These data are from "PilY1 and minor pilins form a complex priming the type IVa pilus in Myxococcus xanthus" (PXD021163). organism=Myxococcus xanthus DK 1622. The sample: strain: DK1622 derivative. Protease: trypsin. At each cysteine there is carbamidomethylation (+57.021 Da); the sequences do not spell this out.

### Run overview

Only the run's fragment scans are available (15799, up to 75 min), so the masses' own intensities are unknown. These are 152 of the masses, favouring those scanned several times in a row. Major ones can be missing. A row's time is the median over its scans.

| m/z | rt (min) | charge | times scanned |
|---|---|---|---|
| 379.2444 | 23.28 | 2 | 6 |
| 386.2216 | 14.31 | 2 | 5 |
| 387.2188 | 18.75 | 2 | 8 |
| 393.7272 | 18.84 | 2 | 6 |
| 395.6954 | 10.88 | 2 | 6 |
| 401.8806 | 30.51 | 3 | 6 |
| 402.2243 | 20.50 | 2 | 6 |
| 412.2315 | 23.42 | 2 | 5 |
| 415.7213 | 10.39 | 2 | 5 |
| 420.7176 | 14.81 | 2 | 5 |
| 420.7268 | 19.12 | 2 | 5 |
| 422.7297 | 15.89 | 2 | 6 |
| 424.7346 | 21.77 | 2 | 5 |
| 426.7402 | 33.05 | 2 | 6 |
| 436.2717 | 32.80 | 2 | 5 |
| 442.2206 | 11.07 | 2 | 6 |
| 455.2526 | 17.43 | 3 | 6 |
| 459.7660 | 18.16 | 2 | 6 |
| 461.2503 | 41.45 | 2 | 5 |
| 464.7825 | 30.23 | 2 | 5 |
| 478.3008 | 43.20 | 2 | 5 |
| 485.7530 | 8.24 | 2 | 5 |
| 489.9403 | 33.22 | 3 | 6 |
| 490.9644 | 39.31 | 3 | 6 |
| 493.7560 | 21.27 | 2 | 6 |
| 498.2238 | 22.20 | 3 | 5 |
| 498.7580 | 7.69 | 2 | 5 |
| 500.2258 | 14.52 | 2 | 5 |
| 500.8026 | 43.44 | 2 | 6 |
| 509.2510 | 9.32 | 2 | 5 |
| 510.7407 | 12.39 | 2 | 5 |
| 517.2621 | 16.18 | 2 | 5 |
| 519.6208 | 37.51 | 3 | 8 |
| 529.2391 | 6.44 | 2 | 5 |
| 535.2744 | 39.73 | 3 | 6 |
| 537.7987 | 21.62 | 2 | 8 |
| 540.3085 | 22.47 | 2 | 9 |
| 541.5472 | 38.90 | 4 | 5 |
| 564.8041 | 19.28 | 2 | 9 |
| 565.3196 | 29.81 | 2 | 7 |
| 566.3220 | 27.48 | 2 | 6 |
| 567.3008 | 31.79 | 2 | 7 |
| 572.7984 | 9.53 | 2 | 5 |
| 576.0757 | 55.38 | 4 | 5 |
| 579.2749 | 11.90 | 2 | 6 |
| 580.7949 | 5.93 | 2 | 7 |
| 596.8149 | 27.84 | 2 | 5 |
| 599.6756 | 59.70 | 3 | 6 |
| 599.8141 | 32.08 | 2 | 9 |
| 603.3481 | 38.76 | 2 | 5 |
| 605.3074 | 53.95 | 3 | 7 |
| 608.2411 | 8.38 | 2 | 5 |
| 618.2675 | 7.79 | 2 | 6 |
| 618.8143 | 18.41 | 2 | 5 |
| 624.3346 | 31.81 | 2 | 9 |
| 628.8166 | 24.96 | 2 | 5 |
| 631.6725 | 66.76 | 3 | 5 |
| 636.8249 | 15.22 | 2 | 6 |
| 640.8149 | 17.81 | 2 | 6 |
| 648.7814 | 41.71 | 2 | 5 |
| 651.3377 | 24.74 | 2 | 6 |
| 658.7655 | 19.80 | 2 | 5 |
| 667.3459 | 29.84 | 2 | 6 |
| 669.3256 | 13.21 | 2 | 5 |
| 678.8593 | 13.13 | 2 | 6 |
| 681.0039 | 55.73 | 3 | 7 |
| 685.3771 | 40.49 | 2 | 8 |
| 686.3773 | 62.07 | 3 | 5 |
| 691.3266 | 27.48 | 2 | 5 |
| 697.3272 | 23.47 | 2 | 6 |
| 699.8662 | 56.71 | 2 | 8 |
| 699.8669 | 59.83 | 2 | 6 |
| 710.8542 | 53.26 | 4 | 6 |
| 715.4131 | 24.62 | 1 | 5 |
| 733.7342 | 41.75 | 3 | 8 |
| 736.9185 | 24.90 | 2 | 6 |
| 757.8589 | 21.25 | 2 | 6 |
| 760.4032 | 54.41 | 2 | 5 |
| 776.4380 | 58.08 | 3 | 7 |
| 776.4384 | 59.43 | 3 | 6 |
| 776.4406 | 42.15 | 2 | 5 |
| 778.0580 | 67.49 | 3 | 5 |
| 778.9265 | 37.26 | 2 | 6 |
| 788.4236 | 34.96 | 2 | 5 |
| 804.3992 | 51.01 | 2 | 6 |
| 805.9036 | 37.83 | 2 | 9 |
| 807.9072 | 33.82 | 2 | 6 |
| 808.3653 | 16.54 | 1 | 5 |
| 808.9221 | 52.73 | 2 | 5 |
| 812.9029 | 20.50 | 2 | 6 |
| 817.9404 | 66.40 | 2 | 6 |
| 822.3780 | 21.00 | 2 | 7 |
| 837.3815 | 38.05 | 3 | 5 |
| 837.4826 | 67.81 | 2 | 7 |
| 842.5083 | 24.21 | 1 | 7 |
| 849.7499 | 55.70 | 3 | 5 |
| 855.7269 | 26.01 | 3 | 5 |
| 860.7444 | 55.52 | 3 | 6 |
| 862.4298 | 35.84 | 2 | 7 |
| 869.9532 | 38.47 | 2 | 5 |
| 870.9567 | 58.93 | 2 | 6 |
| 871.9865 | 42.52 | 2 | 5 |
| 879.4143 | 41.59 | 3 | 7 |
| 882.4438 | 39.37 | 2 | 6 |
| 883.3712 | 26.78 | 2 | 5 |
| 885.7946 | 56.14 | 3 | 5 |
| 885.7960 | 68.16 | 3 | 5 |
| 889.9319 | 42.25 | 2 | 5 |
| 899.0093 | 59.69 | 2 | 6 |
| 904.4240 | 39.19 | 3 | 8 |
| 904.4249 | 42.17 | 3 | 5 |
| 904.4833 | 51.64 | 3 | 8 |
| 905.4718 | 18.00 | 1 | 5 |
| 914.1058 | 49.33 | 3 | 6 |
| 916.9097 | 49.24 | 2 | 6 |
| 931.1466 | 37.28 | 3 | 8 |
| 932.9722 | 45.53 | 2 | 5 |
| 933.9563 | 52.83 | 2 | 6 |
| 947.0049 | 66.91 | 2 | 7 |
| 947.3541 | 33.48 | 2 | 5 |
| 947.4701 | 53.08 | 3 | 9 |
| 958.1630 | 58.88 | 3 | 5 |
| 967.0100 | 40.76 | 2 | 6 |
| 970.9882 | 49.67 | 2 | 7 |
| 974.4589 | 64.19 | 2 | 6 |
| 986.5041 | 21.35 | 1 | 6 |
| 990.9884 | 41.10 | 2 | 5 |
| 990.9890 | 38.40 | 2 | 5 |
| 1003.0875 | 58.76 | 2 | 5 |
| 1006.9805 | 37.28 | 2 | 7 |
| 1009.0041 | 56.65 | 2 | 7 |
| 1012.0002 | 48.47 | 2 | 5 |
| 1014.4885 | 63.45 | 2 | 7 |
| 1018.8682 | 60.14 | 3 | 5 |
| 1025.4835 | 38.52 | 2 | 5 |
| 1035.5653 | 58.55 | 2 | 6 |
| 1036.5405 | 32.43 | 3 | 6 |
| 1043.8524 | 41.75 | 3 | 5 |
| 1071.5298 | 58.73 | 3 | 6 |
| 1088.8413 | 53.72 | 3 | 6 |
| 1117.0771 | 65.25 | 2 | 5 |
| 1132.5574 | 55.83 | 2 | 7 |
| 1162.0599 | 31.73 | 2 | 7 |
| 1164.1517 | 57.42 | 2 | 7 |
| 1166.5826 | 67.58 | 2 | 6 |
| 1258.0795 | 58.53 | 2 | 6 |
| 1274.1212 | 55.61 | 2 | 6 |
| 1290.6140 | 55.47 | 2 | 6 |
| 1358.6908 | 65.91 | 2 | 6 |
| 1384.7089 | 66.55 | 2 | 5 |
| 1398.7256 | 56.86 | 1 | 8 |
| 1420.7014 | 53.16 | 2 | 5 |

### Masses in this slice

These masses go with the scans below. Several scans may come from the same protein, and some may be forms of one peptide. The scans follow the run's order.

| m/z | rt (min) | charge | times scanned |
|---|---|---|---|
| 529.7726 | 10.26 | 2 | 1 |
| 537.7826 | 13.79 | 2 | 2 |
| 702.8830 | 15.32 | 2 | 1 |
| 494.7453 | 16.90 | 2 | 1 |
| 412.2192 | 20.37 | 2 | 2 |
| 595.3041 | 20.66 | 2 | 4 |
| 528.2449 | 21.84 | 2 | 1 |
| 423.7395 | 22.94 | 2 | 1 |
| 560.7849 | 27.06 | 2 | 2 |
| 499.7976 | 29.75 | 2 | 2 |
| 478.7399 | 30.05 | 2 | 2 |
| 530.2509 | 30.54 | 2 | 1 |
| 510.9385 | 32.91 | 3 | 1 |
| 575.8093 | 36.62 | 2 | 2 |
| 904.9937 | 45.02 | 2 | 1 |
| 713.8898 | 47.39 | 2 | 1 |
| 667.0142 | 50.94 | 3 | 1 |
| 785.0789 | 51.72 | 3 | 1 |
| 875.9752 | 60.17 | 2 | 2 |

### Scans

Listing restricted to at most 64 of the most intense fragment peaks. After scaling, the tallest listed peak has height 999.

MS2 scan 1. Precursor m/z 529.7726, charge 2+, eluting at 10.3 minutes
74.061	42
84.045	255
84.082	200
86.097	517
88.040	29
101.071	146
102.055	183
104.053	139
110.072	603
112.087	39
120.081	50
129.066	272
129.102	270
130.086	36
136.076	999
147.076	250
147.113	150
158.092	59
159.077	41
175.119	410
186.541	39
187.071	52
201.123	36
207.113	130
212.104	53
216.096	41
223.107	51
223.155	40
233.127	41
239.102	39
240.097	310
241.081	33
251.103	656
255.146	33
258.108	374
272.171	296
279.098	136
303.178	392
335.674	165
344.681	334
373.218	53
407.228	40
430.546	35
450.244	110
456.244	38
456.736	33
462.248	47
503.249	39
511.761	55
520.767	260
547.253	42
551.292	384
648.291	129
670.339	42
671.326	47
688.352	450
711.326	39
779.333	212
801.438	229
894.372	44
Best hit: EQIHTFQR
How sure: firm, 99%
Runners-up: n/a
Fragment matches: 110.072 (H immonium), 86.097 (L/I immonium), 688.352 (y(5)), 175.119 (y(1)), 303.178 (y(2)), 551.292 (y(4)), 258.108 (b(2)), 344.681 (y(5)²⁺), 240.097 (b(2)-H2O), 520.767 (precursor-H2O²⁺), 84.045 (E-H2O immonium), 801.438 (y(6)), 102.055 (a(1)), 335.674 (y(5)-H2O²⁺), 101.071 (Q immonium), 450.244 (y(3)), 158.092 (y(1)-NH3), 120.081 (F immonium), 671.326 (y(5)-NH3), 74.061 (T immonium), 670.339 (y(5)-H2O), 112.087 (R-NH3 immonium), 456.244 (y(7)-H2O²⁺), 241.081 (b(2)-NH3), 456.736 (y(7)-NH3²⁺)

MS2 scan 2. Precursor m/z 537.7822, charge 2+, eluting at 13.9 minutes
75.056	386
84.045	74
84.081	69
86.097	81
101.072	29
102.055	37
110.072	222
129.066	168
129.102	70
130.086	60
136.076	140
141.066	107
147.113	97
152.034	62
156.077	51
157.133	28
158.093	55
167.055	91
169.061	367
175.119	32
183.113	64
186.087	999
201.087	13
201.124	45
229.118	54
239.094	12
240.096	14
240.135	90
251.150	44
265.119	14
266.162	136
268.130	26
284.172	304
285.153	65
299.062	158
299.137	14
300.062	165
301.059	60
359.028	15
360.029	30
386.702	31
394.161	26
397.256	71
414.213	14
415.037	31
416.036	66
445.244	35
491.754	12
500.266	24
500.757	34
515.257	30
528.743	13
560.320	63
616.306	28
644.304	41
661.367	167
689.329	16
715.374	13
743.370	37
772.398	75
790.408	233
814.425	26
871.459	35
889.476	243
Best hit: GQVETYLHK
How sure: firm, 99%
Runners-up: n/a
Fragment matches: 186.087 (b(2)), 169.061 (b(2)-NH3), 284.172 (y(2)), 889.476 (y(7)), 790.408 (y(6)), 110.072 (H immonium), 661.367 (y(5)), 136.076 (Y immonium), 266.162 (y(2)-H2O), 147.113 (y(1)), 86.097 (L/I immonium), 772.398 (y(6)-H2O), 84.045 (E-H2O immonium), 397.256 (y(3)), 129.102 (y(1)-H2O), 84.081 (K-NH3 immonium), 285.153 (b(3)), 560.320 (y(4)), 130.086 (y(1)-NH3), 158.093 (a(2)), 229.118 (VE internal), 201.124 (VE-CO internal), 251.150 (LH internal), 102.055 (E immonium), 871.459 (y(7)-H2O), 445.244 (y(7)²⁺), 500.757 (y(8)-NH3²⁺), 386.702 (y(6)-H2O²⁺), 515.257 (TYLH internal), 101.072 (Q immonium), 394.161 (ETY internal), 268.130 (b(3)-NH3), 500.266 (y(8)-H2O²⁺), 414.213 (YLH internal), 265.119 (TY internal)

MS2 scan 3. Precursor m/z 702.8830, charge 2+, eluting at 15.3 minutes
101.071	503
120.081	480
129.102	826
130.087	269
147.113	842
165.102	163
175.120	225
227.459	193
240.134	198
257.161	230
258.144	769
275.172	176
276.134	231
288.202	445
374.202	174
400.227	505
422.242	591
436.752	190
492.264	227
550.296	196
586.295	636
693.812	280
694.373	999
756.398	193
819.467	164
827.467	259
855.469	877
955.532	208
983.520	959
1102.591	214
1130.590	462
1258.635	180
Best hit: RKDADIGVQFQK
How sure: firm, 99%
Runners-up: n/a
Fragment matches: 694.373 (precursor-NH3²⁺), 983.520 (b(9)), 855.469 (b(8)), 147.113 (y(1)), 129.102 (y(1)-H2O), 258.144 (y(2)-NH3), 586.295 (b(5)), 422.242 (y(3)), 400.227 (b(3)), 101.071 (Q immonium), 120.081 (F immonium), 1130.590 (b(10)), 130.087 (y(1)-NH3), 827.467 (a(8)), 276.134 (QF internal), 257.161 (y(2)-H2O), 492.264 (b(9)²⁺), 1102.591 (a(10)), 955.532 (a(9)), 550.296 (y(4)), 756.398 (b(7)), 1258.635 (b(11)), 275.172 (y(2)), 819.467 (y(7))

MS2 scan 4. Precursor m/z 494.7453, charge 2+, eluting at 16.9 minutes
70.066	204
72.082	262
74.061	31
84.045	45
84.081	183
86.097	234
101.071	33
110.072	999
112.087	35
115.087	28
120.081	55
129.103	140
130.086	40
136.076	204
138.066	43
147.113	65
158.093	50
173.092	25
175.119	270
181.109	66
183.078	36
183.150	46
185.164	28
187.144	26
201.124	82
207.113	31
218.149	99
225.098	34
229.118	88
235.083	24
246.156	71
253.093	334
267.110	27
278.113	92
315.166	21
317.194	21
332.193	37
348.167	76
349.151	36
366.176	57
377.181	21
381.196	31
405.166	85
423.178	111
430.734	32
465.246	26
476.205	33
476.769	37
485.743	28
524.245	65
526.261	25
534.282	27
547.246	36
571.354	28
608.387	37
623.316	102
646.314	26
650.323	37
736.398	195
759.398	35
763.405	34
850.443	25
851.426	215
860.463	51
Best hit: HDIVFSDR
How sure: firm, 99%
Runners-up: n/a
Fragment matches: 110.072 (H immonium), 253.093 (b(2)), 175.119 (y(1)), 72.082 (V immonium), 86.097 (L/I immonium), 851.426 (y(7)), 736.398 (y(6)), 623.316 (y(5)), 229.118 (DI internal), 201.124 (DI-CO internal), 348.167 (b(3)-H2O), 524.245 (y(4)), 366.176 (b(3)), 120.081 (F immonium), 158.093 (y(1)-NH3), 112.087 (R-NH3 immonium), 225.098 (a(2)), 485.743 (precursor-H2O²⁺), 465.246 (b(4)), 235.083 (b(2)-H2O), 377.181 (y(3))

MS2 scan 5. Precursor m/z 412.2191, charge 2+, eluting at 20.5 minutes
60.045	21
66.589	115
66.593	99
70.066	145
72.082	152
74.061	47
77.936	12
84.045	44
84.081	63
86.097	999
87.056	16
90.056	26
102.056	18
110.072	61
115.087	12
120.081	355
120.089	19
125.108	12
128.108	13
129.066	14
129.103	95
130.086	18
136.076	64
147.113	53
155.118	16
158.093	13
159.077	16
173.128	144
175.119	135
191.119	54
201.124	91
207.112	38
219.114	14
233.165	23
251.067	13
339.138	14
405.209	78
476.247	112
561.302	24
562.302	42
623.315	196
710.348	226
Best hit: LSFATER
How sure: firm, 99%
Runners-up: n/a
Fragment matches: 86.097 (L/I immonium), 120.081 (F immonium), 710.348 (y(6)), 623.315 (y(5)), 173.128 (a(2)), 175.119 (y(1)), 476.247 (y(4)), 201.124 (b(2)), 405.209 (y(3)), 191.119 (FA-CO internal), 74.061 (T immonium), 84.045 (E-H2O immonium), 60.045 (S immonium), 102.056 (E immonium), 219.114 (FA internal), 158.093 (y(1)-NH3)

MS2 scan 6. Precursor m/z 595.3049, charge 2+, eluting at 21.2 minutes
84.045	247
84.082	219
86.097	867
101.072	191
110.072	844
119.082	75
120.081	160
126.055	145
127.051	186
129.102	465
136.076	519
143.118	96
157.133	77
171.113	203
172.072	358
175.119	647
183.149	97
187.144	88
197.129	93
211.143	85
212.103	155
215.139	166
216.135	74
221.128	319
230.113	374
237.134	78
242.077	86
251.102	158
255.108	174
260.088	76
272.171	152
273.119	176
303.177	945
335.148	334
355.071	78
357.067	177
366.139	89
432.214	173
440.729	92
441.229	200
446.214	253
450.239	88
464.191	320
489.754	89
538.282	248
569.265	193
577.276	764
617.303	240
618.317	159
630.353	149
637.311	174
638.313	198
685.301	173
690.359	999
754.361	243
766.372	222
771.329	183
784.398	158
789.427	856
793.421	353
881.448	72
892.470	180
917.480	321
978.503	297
Best hit: GNTQVILCER
How sure: firm, 99%
Runners-up: n/a
Fragment matches: 690.359 (y(5)), 86.097 (L/I immonium), 789.427 (y(6)), 577.276 (y(4)), 175.119 (y(1)), 172.072 (b(2)), 917.480 (y(7)), 464.191 (y(3)), 84.045 (E-H2O immonium), 101.072 (Q immonium), 273.119 (b(3)), 255.108 (b(3)-H2O), 450.239 (y(7)-H2O²⁺)

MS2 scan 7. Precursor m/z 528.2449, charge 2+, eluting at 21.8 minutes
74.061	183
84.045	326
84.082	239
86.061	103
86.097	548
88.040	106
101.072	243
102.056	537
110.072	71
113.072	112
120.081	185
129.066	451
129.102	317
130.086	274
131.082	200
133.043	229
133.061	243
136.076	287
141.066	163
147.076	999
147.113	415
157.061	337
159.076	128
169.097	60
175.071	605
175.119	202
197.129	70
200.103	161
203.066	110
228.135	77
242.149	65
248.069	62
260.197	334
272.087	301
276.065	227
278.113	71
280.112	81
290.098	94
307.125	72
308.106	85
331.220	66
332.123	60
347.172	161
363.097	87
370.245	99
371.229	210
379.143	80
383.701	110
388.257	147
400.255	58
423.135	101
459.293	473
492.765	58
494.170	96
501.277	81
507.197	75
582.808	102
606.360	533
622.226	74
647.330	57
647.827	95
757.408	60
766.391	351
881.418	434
Best hit: SSDCFAQLK
How sure: firm, 99%
Runners-up: n/a
Fragment matches: 147.076 (a(2)), 175.071 (b(2)), 86.097 (L/I immonium), 606.360 (y(5)), 459.293 (y(4)), 881.418 (y(7)), 147.113 (y(1)), 766.391 (y(6)), 157.061 (b(2)-H2O), 260.197 (y(2)), 84.045 (Q-NH3 immonium), 129.102 (y(1)-H2O), 272.087 (b(3)-H2O), 130.086 (y(1)-NH3), 101.072 (Q immonium), 84.082 (K-NH3 immonium), 133.043 (C(cam) immonium), 276.065 (DC internal), 371.229 (y(3)-NH3), 120.081 (F immonium), 347.172 (FAQ internal), 200.103 (AQ internal), 388.257 (y(3)), 203.066 (SD internal), 383.701 (y(6)²⁺), 88.040 (D immonium), 423.135 (DCF internal), 370.245 (y(3)-H2O), 494.170 (DCFA internal), 290.098 (b(3)), 363.097 (SDC internal), 308.106 (CF internal), 280.112 (CF-CO internal), 379.143 (CFA internal), 242.149 (QL internal), 248.069 (DC-CO internal)

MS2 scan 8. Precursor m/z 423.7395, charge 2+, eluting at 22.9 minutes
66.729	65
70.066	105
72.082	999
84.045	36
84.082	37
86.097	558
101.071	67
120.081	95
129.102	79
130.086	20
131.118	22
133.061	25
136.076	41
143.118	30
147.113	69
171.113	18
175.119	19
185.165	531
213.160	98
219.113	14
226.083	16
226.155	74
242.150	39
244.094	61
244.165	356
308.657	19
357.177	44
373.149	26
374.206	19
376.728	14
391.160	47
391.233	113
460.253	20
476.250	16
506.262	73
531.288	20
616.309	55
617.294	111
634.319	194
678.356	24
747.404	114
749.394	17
Best hit: VLQDFPK
How sure: firm, 99%
Runners-up: n/a
Fragment matches: 72.082 (V immonium), 86.097 (L/I immonium), 185.165 (a(2)), 244.165 (y(2)), 634.319 (y(5)), 747.404 (y(6)), 391.233 (y(3)), 617.294 (y(5)-NH3), 70.066 (P immonium), 213.160 (b(2)), 120.081 (F immonium), 129.102 (y(1)-H2O), 226.155 (y(2)-H2O), 506.262 (y(4)), 147.113 (y(1)), 101.071 (Q immonium), 244.094 (QD internal), 616.309 (y(5)-H2O), 391.160 (QDF internal), 357.177 (LQD internal), 242.150 (LQ internal), 84.082 (K-NH3 immonium), 84.045 (Q-NH3 immonium), 130.086 (y(1)-NH3), 308.657 (y(5)-H2O²⁺), 374.206 (y(6)²⁺)
Apparently also in the isolation window: VAFAVGER, charge 2, m/z 424.73; its peaks: 171.113 (b(2)), 175.119 (y(1)), 460.253 (y(4)), 531.288 (y(5)), 678.356 (y(6)), 749.394 (y(7))

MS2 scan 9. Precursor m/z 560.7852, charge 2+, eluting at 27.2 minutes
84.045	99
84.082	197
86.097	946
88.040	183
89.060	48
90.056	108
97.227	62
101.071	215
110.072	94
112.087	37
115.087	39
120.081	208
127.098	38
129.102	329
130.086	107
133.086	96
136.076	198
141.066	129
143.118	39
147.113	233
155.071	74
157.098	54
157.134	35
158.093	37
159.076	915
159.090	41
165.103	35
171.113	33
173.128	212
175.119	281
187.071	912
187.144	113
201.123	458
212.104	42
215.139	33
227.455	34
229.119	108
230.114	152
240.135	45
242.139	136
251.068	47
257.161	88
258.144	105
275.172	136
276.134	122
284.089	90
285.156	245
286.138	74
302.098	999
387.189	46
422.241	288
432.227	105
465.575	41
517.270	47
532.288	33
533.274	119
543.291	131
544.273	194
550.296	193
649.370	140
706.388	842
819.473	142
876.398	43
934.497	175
Relative to scan 3, this peptide measures about 284.20 Da lighter. Recurring here: scan 3's y(1), y(2), y(3), y(4) and y(7). Shifted by that mass: scan 3's b(5) to 302.098 (b(3) here).
Best hit: DADIGVQFQK
How sure: firm, 99%
Runners-up: n/a
Fragment matches: 302.098 (b(3)), 86.097 (L/I immonium), 159.076 (a(2)), 187.071 (b(2)), 706.388 (y(6)), 201.123 (DI-CO internal), 129.102 (y(1)-H2O), 422.241 (y(3)), 285.156 (GVQ internal), 147.113 (y(1)), 101.071 (Q immonium), 120.081 (F immonium), 84.082 (K-NH3 immonium), 550.296 (y(4)), 88.040 (a(1)), 934.497 (y(8)), 819.473 (y(7)), 649.370 (y(5)), 275.172 (y(2)), 276.134 (QF internal), 533.274 (y(4)-NH3), 229.119 (DI internal), 130.086 (y(1)-NH3), 432.227 (GVQF internal), 258.144 (y(2)-NH3), 84.045 (Q-NH3 immonium), 284.089 (b(3)-H2O), 257.161 (y(2)-H2O), 286.138 (DIG internal), 157.098 (GV internal), 143.118 (IG-CO internal), 532.288 (y(4)-H2O), 171.113 (IG internal)

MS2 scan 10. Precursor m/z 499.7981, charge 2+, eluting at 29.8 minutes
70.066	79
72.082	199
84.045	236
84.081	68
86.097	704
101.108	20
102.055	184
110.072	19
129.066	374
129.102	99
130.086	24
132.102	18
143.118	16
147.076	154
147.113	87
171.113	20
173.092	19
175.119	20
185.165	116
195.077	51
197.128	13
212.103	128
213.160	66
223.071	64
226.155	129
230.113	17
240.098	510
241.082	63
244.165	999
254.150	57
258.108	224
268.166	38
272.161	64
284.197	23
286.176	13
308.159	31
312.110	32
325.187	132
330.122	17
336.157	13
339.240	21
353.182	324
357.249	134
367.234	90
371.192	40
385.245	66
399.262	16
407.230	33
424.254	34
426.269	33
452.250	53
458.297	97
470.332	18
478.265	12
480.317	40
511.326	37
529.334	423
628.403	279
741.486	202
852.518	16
Best hit: EQLVATLPK
How sure: firm, 99%
Runners-up: n/a
Fragment matches: 244.165 (y(2)), 86.097 (L/I immonium), 240.098 (b(2)-H2O), 529.334 (y(5)), 353.182 (b(3)-H2O), 628.403 (y(6)), 84.045 (E-H2O immonium), 258.108 (b(2)), 741.486 (y(7)), 72.082 (V immonium), 102.055 (a(1)), 357.249 (y(3)), 226.155 (y(2)-H2O), 185.165 (LV-CO internal), 129.102 (y(1)-H2O), 458.297 (y(4)), 147.113 (y(1)), 70.066 (P immonium), 84.081 (K-NH3 immonium), 385.245 (LVAT internal), 213.160 (LV internal), 272.161 (VAT internal), 241.082 (b(2)-NH3), 254.150 (VAT-H2O internal), 452.250 (b(4)-H2O), 371.192 (b(3)), 268.166 (ATL-H2O internal), 511.326 (y(5)-H2O), 426.269 (y(8)-H2O²⁺), 130.086 (y(1)-NH3), 284.197 (LVA internal), 339.240 (y(3)-H2O), 101.108 (K immonium), 171.113 (VA internal), 173.092 (AT internal), 230.113 (a(2)), 143.118 (VA-CO internal), 852.518 (y(8)-NH3), 286.176 (ATL internal)

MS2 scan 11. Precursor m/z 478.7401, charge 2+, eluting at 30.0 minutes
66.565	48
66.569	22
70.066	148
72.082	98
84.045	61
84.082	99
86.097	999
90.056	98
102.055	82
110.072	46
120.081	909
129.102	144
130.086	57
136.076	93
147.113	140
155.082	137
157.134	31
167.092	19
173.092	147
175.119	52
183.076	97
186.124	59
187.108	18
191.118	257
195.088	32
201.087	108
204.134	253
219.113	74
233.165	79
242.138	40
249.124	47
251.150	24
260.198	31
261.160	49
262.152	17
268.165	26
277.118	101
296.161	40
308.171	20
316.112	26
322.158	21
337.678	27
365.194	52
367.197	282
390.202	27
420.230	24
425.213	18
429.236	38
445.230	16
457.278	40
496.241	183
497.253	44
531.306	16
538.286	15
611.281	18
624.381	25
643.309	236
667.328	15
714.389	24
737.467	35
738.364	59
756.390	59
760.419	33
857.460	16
Best hit: EALFEYGK
How sure: firm, 99%
Runners-up: n/a
Fragment matches: 86.097 (L/I immonium), 120.081 (F immonium), 367.197 (y(3)), 204.134 (y(2)), 643.309 (y(5)), 496.241 (y(4)), 173.092 (a(2)), 129.102 (y(1)-H2O), 147.113 (y(1)), 201.087 (b(2)), 277.118 (FE internal), 84.082 (K-NH3 immonium), 183.076 (b(2)-H2O), 136.076 (Y immonium), 102.055 (a(1)), 233.165 (LF-CO internal), 84.045 (E-H2O immonium), 186.124 (y(2)-H2O), 756.390 (y(6)), 130.086 (y(1)-NH3), 261.160 (LF internal), 249.124 (FE-CO internal), 296.161 (b(3)-H2O), 390.202 (LFE internal), 322.158 (y(5)²⁺), 187.108 (y(2)-NH3)
Apparently also in the isolation window: GHLHLDFDAYSR, charge 3, m/z 477.57; its peaks: 175.119 (y(1)), 195.088 (b(2)), 262.152 (y(2)), 308.171 (b(3)), 425.213 (y(3)), 445.230 (b(4)), 611.281 (y(5))

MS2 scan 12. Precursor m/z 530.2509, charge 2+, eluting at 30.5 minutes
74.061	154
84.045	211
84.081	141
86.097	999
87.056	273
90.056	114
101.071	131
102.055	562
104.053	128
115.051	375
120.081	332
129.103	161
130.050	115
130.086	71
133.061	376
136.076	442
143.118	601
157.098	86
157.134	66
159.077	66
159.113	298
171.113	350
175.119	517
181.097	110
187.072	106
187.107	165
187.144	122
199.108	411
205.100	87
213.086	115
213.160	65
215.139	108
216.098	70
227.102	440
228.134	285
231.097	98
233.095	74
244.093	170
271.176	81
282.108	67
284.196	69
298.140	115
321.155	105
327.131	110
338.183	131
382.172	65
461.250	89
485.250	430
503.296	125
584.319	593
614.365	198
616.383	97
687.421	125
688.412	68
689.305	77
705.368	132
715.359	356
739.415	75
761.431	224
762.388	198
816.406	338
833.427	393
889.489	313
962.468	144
Best hit: GGETMVFYR
How sure: firm, 99%
Runners-up: n/a
Fragment matches: 584.319 (y(4)), 102.055 (E immonium), 175.119 (y(1)), 136.076 (Y immonium), 485.250 (y(3)), 115.051 (b(2)), 715.359 (y(5)), 816.406 (y(6)), 120.081 (F immonium), 87.056 (a(2)), 84.045 (E-H2O immonium), 244.093 (b(3)), 74.061 (T immonium), 338.183 (y(2)), 104.053 (M immonium), 327.131 (b(4)-H2O), 321.155 (y(2)-NH3), 216.098 (a(3))

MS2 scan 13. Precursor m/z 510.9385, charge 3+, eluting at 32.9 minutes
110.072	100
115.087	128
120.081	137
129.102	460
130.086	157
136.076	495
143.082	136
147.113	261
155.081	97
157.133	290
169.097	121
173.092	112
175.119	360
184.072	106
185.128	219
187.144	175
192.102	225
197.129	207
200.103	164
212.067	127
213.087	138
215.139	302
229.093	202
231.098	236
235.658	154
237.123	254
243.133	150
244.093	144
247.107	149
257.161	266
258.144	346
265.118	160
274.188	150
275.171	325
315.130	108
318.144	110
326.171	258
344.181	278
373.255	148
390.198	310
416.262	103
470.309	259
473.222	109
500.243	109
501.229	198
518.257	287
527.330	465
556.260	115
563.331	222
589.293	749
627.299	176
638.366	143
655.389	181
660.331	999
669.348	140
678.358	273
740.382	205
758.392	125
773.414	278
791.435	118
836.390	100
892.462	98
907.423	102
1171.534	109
Best hit: ITELETALAAQDQK
How sure: firm, 99%
Runners-up: n/a
Fragment matches: 660.331 (y(6)), 589.293 (y(5)), 129.102 (y(1)-H2O), 258.144 (y(2)-NH3), 275.171 (y(2)), 390.198 (y(3)), 215.139 (b(2)), 157.133 (AL-CO internal), 518.257 (y(4)), 344.181 (b(3)), 773.414 (y(7)), 257.161 (y(2)-H2O), 147.113 (y(1)), 326.171 (b(3)-H2O), 231.098 (TE internal), 185.128 (AL internal), 197.129 (b(2)-H2O), 740.382 (b(7)-H2O), 501.229 (y(4)-NH3), 187.144 (a(2)), 200.103 (AQ internal), 130.086 (y(1)-NH3), 243.133 (EL internal), 244.093 (QD internal), 669.348 (b(6)-H2O), 213.087 (TE-H2O internal), 143.082 (AA internal), 115.087 (AA-CO internal), 758.392 (b(7)), 173.092 (TA internal), 500.243 (y(4)-H2O), 473.222 (TELE internal), 315.130 (AQD internal), 155.081 (TA-H2O internal)
Apparently also in the isolation window: YTAAQLEGHEAIVQGPVVR, charge 4, m/z 510.27; its peaks: 175.119 (y(1)), 265.118 (b(2)), 274.188 (y(2)), 373.255 (y(3)), 470.309 (y(4)), 527.330 (y(5)), 655.389 (y(6)), 1171.534 (b(11))

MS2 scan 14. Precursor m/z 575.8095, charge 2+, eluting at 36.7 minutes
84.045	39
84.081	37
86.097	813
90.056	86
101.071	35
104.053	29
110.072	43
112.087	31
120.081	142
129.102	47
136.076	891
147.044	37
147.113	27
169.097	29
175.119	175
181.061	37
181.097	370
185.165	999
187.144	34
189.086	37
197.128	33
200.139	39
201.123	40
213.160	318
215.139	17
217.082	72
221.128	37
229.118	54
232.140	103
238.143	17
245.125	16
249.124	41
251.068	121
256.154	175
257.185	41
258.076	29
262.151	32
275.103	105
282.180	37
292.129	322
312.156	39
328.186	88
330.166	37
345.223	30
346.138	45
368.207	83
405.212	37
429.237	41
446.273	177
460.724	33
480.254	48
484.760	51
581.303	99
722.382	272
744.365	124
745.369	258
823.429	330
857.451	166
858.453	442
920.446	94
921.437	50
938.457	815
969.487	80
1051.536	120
Best hit: VLDTFETIGR
How sure: firm, 99%
Runners-up: n/a
Fragment matches: 185.165 (a(2)), 938.457 (y(8)), 86.097 (L/I immonium), 823.429 (y(7)), 213.160 (b(2)), 722.382 (y(6)), 446.273 (y(4)), 175.119 (y(1)), 120.081 (F immonium), 1051.536 (y(9)), 232.140 (y(2)), 920.446 (y(8)-H2O), 328.186 (b(3)), 217.082 (DT internal), 229.118 (LD internal), 921.437 (y(8)-NH3), 429.237 (b(4)), 249.124 (TF internal), 201.123 (LD-CO internal), 312.156 (LDT-H2O internal), 84.045 (E-H2O immonium), 330.166 (LDT internal), 221.128 (TF-CO internal), 189.086 (DT-CO internal), 187.144 (TI-CO internal), 197.128 (TI-H2O internal), 460.724 (y(8)-H2O²⁺), 112.087 (R-NH3 immonium), 345.223 (y(3)), 215.139 (TI internal)
Apparently also in the isolation window: YQLYTAFSR, charge 2, m/z 574.79; its peaks: 262.151 (y(2)), 292.129 (b(2)), 405.212 (b(3)), 480.254 (y(4)), 581.303 (y(5)), 744.365 (y(6)), 857.451 (y(7))

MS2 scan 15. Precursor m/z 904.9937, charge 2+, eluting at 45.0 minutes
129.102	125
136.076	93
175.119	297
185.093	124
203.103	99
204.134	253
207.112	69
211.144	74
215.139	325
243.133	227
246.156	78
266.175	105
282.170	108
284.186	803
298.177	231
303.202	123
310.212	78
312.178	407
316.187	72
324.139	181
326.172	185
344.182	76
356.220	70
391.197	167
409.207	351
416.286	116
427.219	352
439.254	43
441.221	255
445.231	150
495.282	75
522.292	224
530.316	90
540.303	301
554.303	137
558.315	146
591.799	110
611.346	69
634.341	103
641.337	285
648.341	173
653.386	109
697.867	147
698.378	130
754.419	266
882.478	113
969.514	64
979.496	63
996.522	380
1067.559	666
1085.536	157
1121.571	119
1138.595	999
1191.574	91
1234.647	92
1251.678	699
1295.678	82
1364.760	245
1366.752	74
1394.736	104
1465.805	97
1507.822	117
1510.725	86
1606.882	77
Best hit: ELTTLLAANQLSIEHR
How sure: firm, 99%
Runners-up: n/a
Fragment matches: 1138.595 (y(10)), 1251.678 (y(11)), 1067.559 (y(9)), 312.178 (y(2)), 996.522 (y(8)), 427.219 (b(4)-H2O), 215.139 (a(2)), 540.303 (b(5)-H2O), 175.119 (y(1)), 641.337 (y(5)), 754.419 (y(6)), 441.221 (y(3)), 1364.760 (y(12)), 243.133 (b(2)), 326.172 (b(3)-H2O), 445.231 (b(4)), 558.315 (b(5)), 554.303 (y(4)), 185.093 (TT-H2O internal), 1121.571 (y(10)-NH3), 882.478 (y(7)), 653.386 (b(6)-H2O), 203.103 (TT internal), 1465.805 (y(13)), 1234.647 (y(11)-NH3), 530.316 (a(5)), 344.182 (b(3)), 316.187 (a(3)), 979.496 (y(8)-NH3)
Apparently also in the isolation window: FSQPRPDGSLPIVLVGK, charge 2, m/z 905.51; its peaks: 204.134 (y(2)), 303.202 (y(3)), 416.286 (y(4)), 1085.536 (b(10)), 1295.678 (b(12)), 1394.736 (b(13)), 1507.822 (b(14))

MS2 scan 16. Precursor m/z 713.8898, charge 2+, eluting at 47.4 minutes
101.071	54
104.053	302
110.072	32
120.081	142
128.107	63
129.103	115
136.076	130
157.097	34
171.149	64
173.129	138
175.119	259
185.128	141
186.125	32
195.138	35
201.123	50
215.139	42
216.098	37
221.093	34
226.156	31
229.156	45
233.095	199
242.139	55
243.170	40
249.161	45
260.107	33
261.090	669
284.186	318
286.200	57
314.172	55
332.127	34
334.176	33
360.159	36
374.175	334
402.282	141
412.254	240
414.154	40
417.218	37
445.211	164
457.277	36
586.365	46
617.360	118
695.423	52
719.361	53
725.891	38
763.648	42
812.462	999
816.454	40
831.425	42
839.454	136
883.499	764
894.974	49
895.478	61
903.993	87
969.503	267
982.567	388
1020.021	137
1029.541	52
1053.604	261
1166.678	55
Best hit: MELAVAPEAVGALR
How sure: firm, 99%
Runners-up: n/a
Fragment matches: 812.462 (y(8)), 883.499 (y(9)), 261.090 (b(2)), 982.567 (y(10)), 374.175 (b(3)), 104.053 (M immonium), 1053.604 (y(11)), 175.119 (y(1)), 233.095 (a(2)), 445.211 (b(4)), 185.128 (LA internal), 129.103 (VG-CO internal), 314.172 (ELA internal), 1166.678 (y(12)), 586.365 (y(6)), 417.218 (a(4)), 157.097 (VG internal)

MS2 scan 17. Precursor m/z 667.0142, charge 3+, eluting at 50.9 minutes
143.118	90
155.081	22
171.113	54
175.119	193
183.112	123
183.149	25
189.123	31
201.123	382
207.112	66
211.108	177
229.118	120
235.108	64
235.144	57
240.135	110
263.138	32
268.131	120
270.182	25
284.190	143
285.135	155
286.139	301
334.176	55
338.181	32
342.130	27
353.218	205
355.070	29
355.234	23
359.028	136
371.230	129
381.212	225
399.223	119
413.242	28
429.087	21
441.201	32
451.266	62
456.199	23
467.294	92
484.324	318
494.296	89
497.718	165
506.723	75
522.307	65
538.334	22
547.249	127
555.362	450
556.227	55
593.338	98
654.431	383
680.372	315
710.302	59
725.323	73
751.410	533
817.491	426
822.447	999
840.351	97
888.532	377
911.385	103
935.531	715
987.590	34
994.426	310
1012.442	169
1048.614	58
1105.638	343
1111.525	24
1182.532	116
Best hit: FHPEDVDATVAYVAPLVR
How sure: firm, 99%
Runners-up: n/a
Fragment matches: 555.362 (y(5)), 817.491 (y(7)), 654.431 (y(6)), 888.532 (y(8)), 484.324 (y(4)), 994.426 (b(9)-H2O), 286.139 (VDA internal), 175.119 (y(1)), 1012.442 (b(9)), 497.718 (b(9)-H2O²⁺), 285.135 (b(2)), 547.249 (b(10)-H2O²⁺), 1182.532 (b(11)), 911.385 (b(8)), 840.351 (b(7)), 467.294 (y(4)-NH3), 506.723 (b(9)²⁺), 725.323 (b(6)), 334.176 (VAY internal), 556.227 (PEDVD internal), 987.590 (y(9)), 441.201 (PEDV internal), 342.130 (PED internal), 456.199 (b(8)²⁺), 538.334 (y(5)-NH3)

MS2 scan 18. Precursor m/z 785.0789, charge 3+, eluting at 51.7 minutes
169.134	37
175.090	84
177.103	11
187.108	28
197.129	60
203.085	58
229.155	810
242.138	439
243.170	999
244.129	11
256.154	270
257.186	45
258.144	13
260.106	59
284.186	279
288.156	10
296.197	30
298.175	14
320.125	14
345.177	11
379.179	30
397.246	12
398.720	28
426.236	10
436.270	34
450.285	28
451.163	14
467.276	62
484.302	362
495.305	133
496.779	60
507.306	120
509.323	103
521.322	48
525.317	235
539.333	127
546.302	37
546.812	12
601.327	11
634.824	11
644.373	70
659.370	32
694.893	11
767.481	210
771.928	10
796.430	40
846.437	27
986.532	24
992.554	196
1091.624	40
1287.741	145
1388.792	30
Best hit: AMGFDTGVSVTPVVPVHIGDQVK
How sure: good, 90%
Runners-up: n/a
Fragment matches: 229.155 (y(2)-NH3), 992.554 (y(9)), 1287.741 (y(12)), 175.090 (a(2)), 644.373 (y(12)²⁺), 496.779 (y(9)²⁺), 260.106 (b(3)), 203.085 (b(2)), 1091.624 (y(10)), 796.430 (y(7)), 659.370 (y(6)), 296.197 (PVV internal), 1388.792 (y(13)), 398.720 (y(7)²⁺), 320.125 (GFD internal), 298.175 (VTP internal), 451.163 (MGFD internal), 258.144 (TGV internal), 397.246 (VTPV internal), 244.129 (GVS internal), 345.177 (TGVS internal), 694.893 (y(13)²⁺), 288.156 (SVT internal)

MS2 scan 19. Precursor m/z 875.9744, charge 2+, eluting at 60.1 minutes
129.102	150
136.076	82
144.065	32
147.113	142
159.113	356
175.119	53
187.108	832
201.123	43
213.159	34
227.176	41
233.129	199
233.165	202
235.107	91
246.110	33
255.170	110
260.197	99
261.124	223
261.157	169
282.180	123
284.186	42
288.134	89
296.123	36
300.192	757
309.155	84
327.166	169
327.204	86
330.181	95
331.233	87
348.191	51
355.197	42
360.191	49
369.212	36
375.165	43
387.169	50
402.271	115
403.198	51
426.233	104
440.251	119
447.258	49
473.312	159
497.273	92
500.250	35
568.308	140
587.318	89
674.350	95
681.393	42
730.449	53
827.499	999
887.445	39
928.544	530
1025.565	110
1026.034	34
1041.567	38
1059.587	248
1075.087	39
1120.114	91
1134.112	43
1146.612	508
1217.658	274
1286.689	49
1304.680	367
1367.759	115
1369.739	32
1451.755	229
Best hit: SVIFSASMTPGSIAAALK
How sure: firm, 99%
Runners-up: n/a
Fragment matches: 827.499 (y(9)), 187.108 (b(2)), 300.192 (b(3)), 928.544 (y(10)), 1146.612 (y(12)), 1304.680 (y(14)), 159.113 (a(2)), 1217.658 (y(13)), 1059.587 (y(11)), 1451.755 (y(15)), 473.312 (y(5)), 129.102 (y(1)-H2O), 147.113 (y(1)), 282.180 (b(3)-H2O), 402.271 (y(4)), 426.233 (PGSIA internal), 260.197 (y(2)), 674.350 (b(7)-H2O), 330.181 (IFS-H2O internal), 497.273 (PGSIAA internal), 235.107 (FS internal), 587.318 (b(6)-H2O), 331.233 (y(3)), 327.204 (IAAA internal), 730.449 (y(8)), 348.191 (IFS internal), 387.169 (MTPG internal), 447.258 (b(4)), 1286.689 (y(14)-H2O), 201.123 (SI internal), 355.197 (PGSI internal), 1041.567 (y(11)-H2O), 213.159 (VI internal), 246.110 (SAS internal)

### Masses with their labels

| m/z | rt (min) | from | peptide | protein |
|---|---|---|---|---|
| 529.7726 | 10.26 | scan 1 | EQIHTFQR | Peptidase, S37 family (Q1DA49) |
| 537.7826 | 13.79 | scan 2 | GQVETYLHK | ygbF |
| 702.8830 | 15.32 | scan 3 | RKDADIGVQFQK | ygbF |
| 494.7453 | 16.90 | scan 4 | HDIVFSDR | Aminotransferase, class II (Q1D5Z3) |
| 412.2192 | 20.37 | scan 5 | LSFATER | Aminotransferase, class II (Q1D5Z3) |
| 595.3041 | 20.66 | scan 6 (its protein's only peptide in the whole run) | GNTQVILCER | aroF (rests on one peptide) |
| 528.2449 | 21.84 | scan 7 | SSDCFAQLK | ygbF |
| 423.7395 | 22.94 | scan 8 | VLQDFPK | ygbF |
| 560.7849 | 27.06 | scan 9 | DADIGVQFQK | ygbF |
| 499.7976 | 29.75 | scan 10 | EQLVATLPK | ygbF |
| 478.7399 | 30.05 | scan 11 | EALFEYGK | ygbF |
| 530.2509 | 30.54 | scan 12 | GGETMVFYR | Peptidase, S37 family (Q1DA49) |
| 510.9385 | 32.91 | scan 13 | ITELETALAAQDQK | ygbF |
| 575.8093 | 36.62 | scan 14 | VLDTFETIGR | Aminotransferase, class II (Q1D5Z3) |
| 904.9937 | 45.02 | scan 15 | ELTTLLAANQLSIEHR | Peptidase, S37 family (Q1DA49) |
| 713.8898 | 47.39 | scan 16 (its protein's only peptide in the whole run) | MELAVAPEAVGALR | Mce family protein (Q1D5I1) (rests on one peptide) |
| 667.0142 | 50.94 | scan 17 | FHPEDVDATVAYVAPLVR | Peptidase, S37 family (Q1DA49) |
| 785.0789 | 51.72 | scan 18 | AMGFDTGVSVTPVVPVHIGDQVK | Aminotransferase, class II (Q1D5Z3) |
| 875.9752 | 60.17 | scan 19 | SVIFSASMTPGSIAAALK | Aminotransferase, class II (Q1D5Z3) |

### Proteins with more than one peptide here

- Scans 1, 12, 15 and 17: 4 peptides of Peptidase, S37 family (MXAN_2253, Q1DA49). These scans cover residues 297-312, 359-367, 369-386 and 409-416 of its 661 residues.
- Scans 2, 3, 7, 8, 9, 10, 11 and 13: 8 peptides of Tol-pal system protein YbgF (ygbF, Q1D227). These scans cover residues 91-99, 120-131, 141-163, 246-260 and 271-279 of its 323 residues.
- Scans 4, 5, 14, 18 and 19: 5 peptides of Aminotransferase, class II (MXAN_3748, Q1D5Z3). These scans cover residues 126-133, 145-151, 267-284, 312-334 and 380-389 of its 512 residues.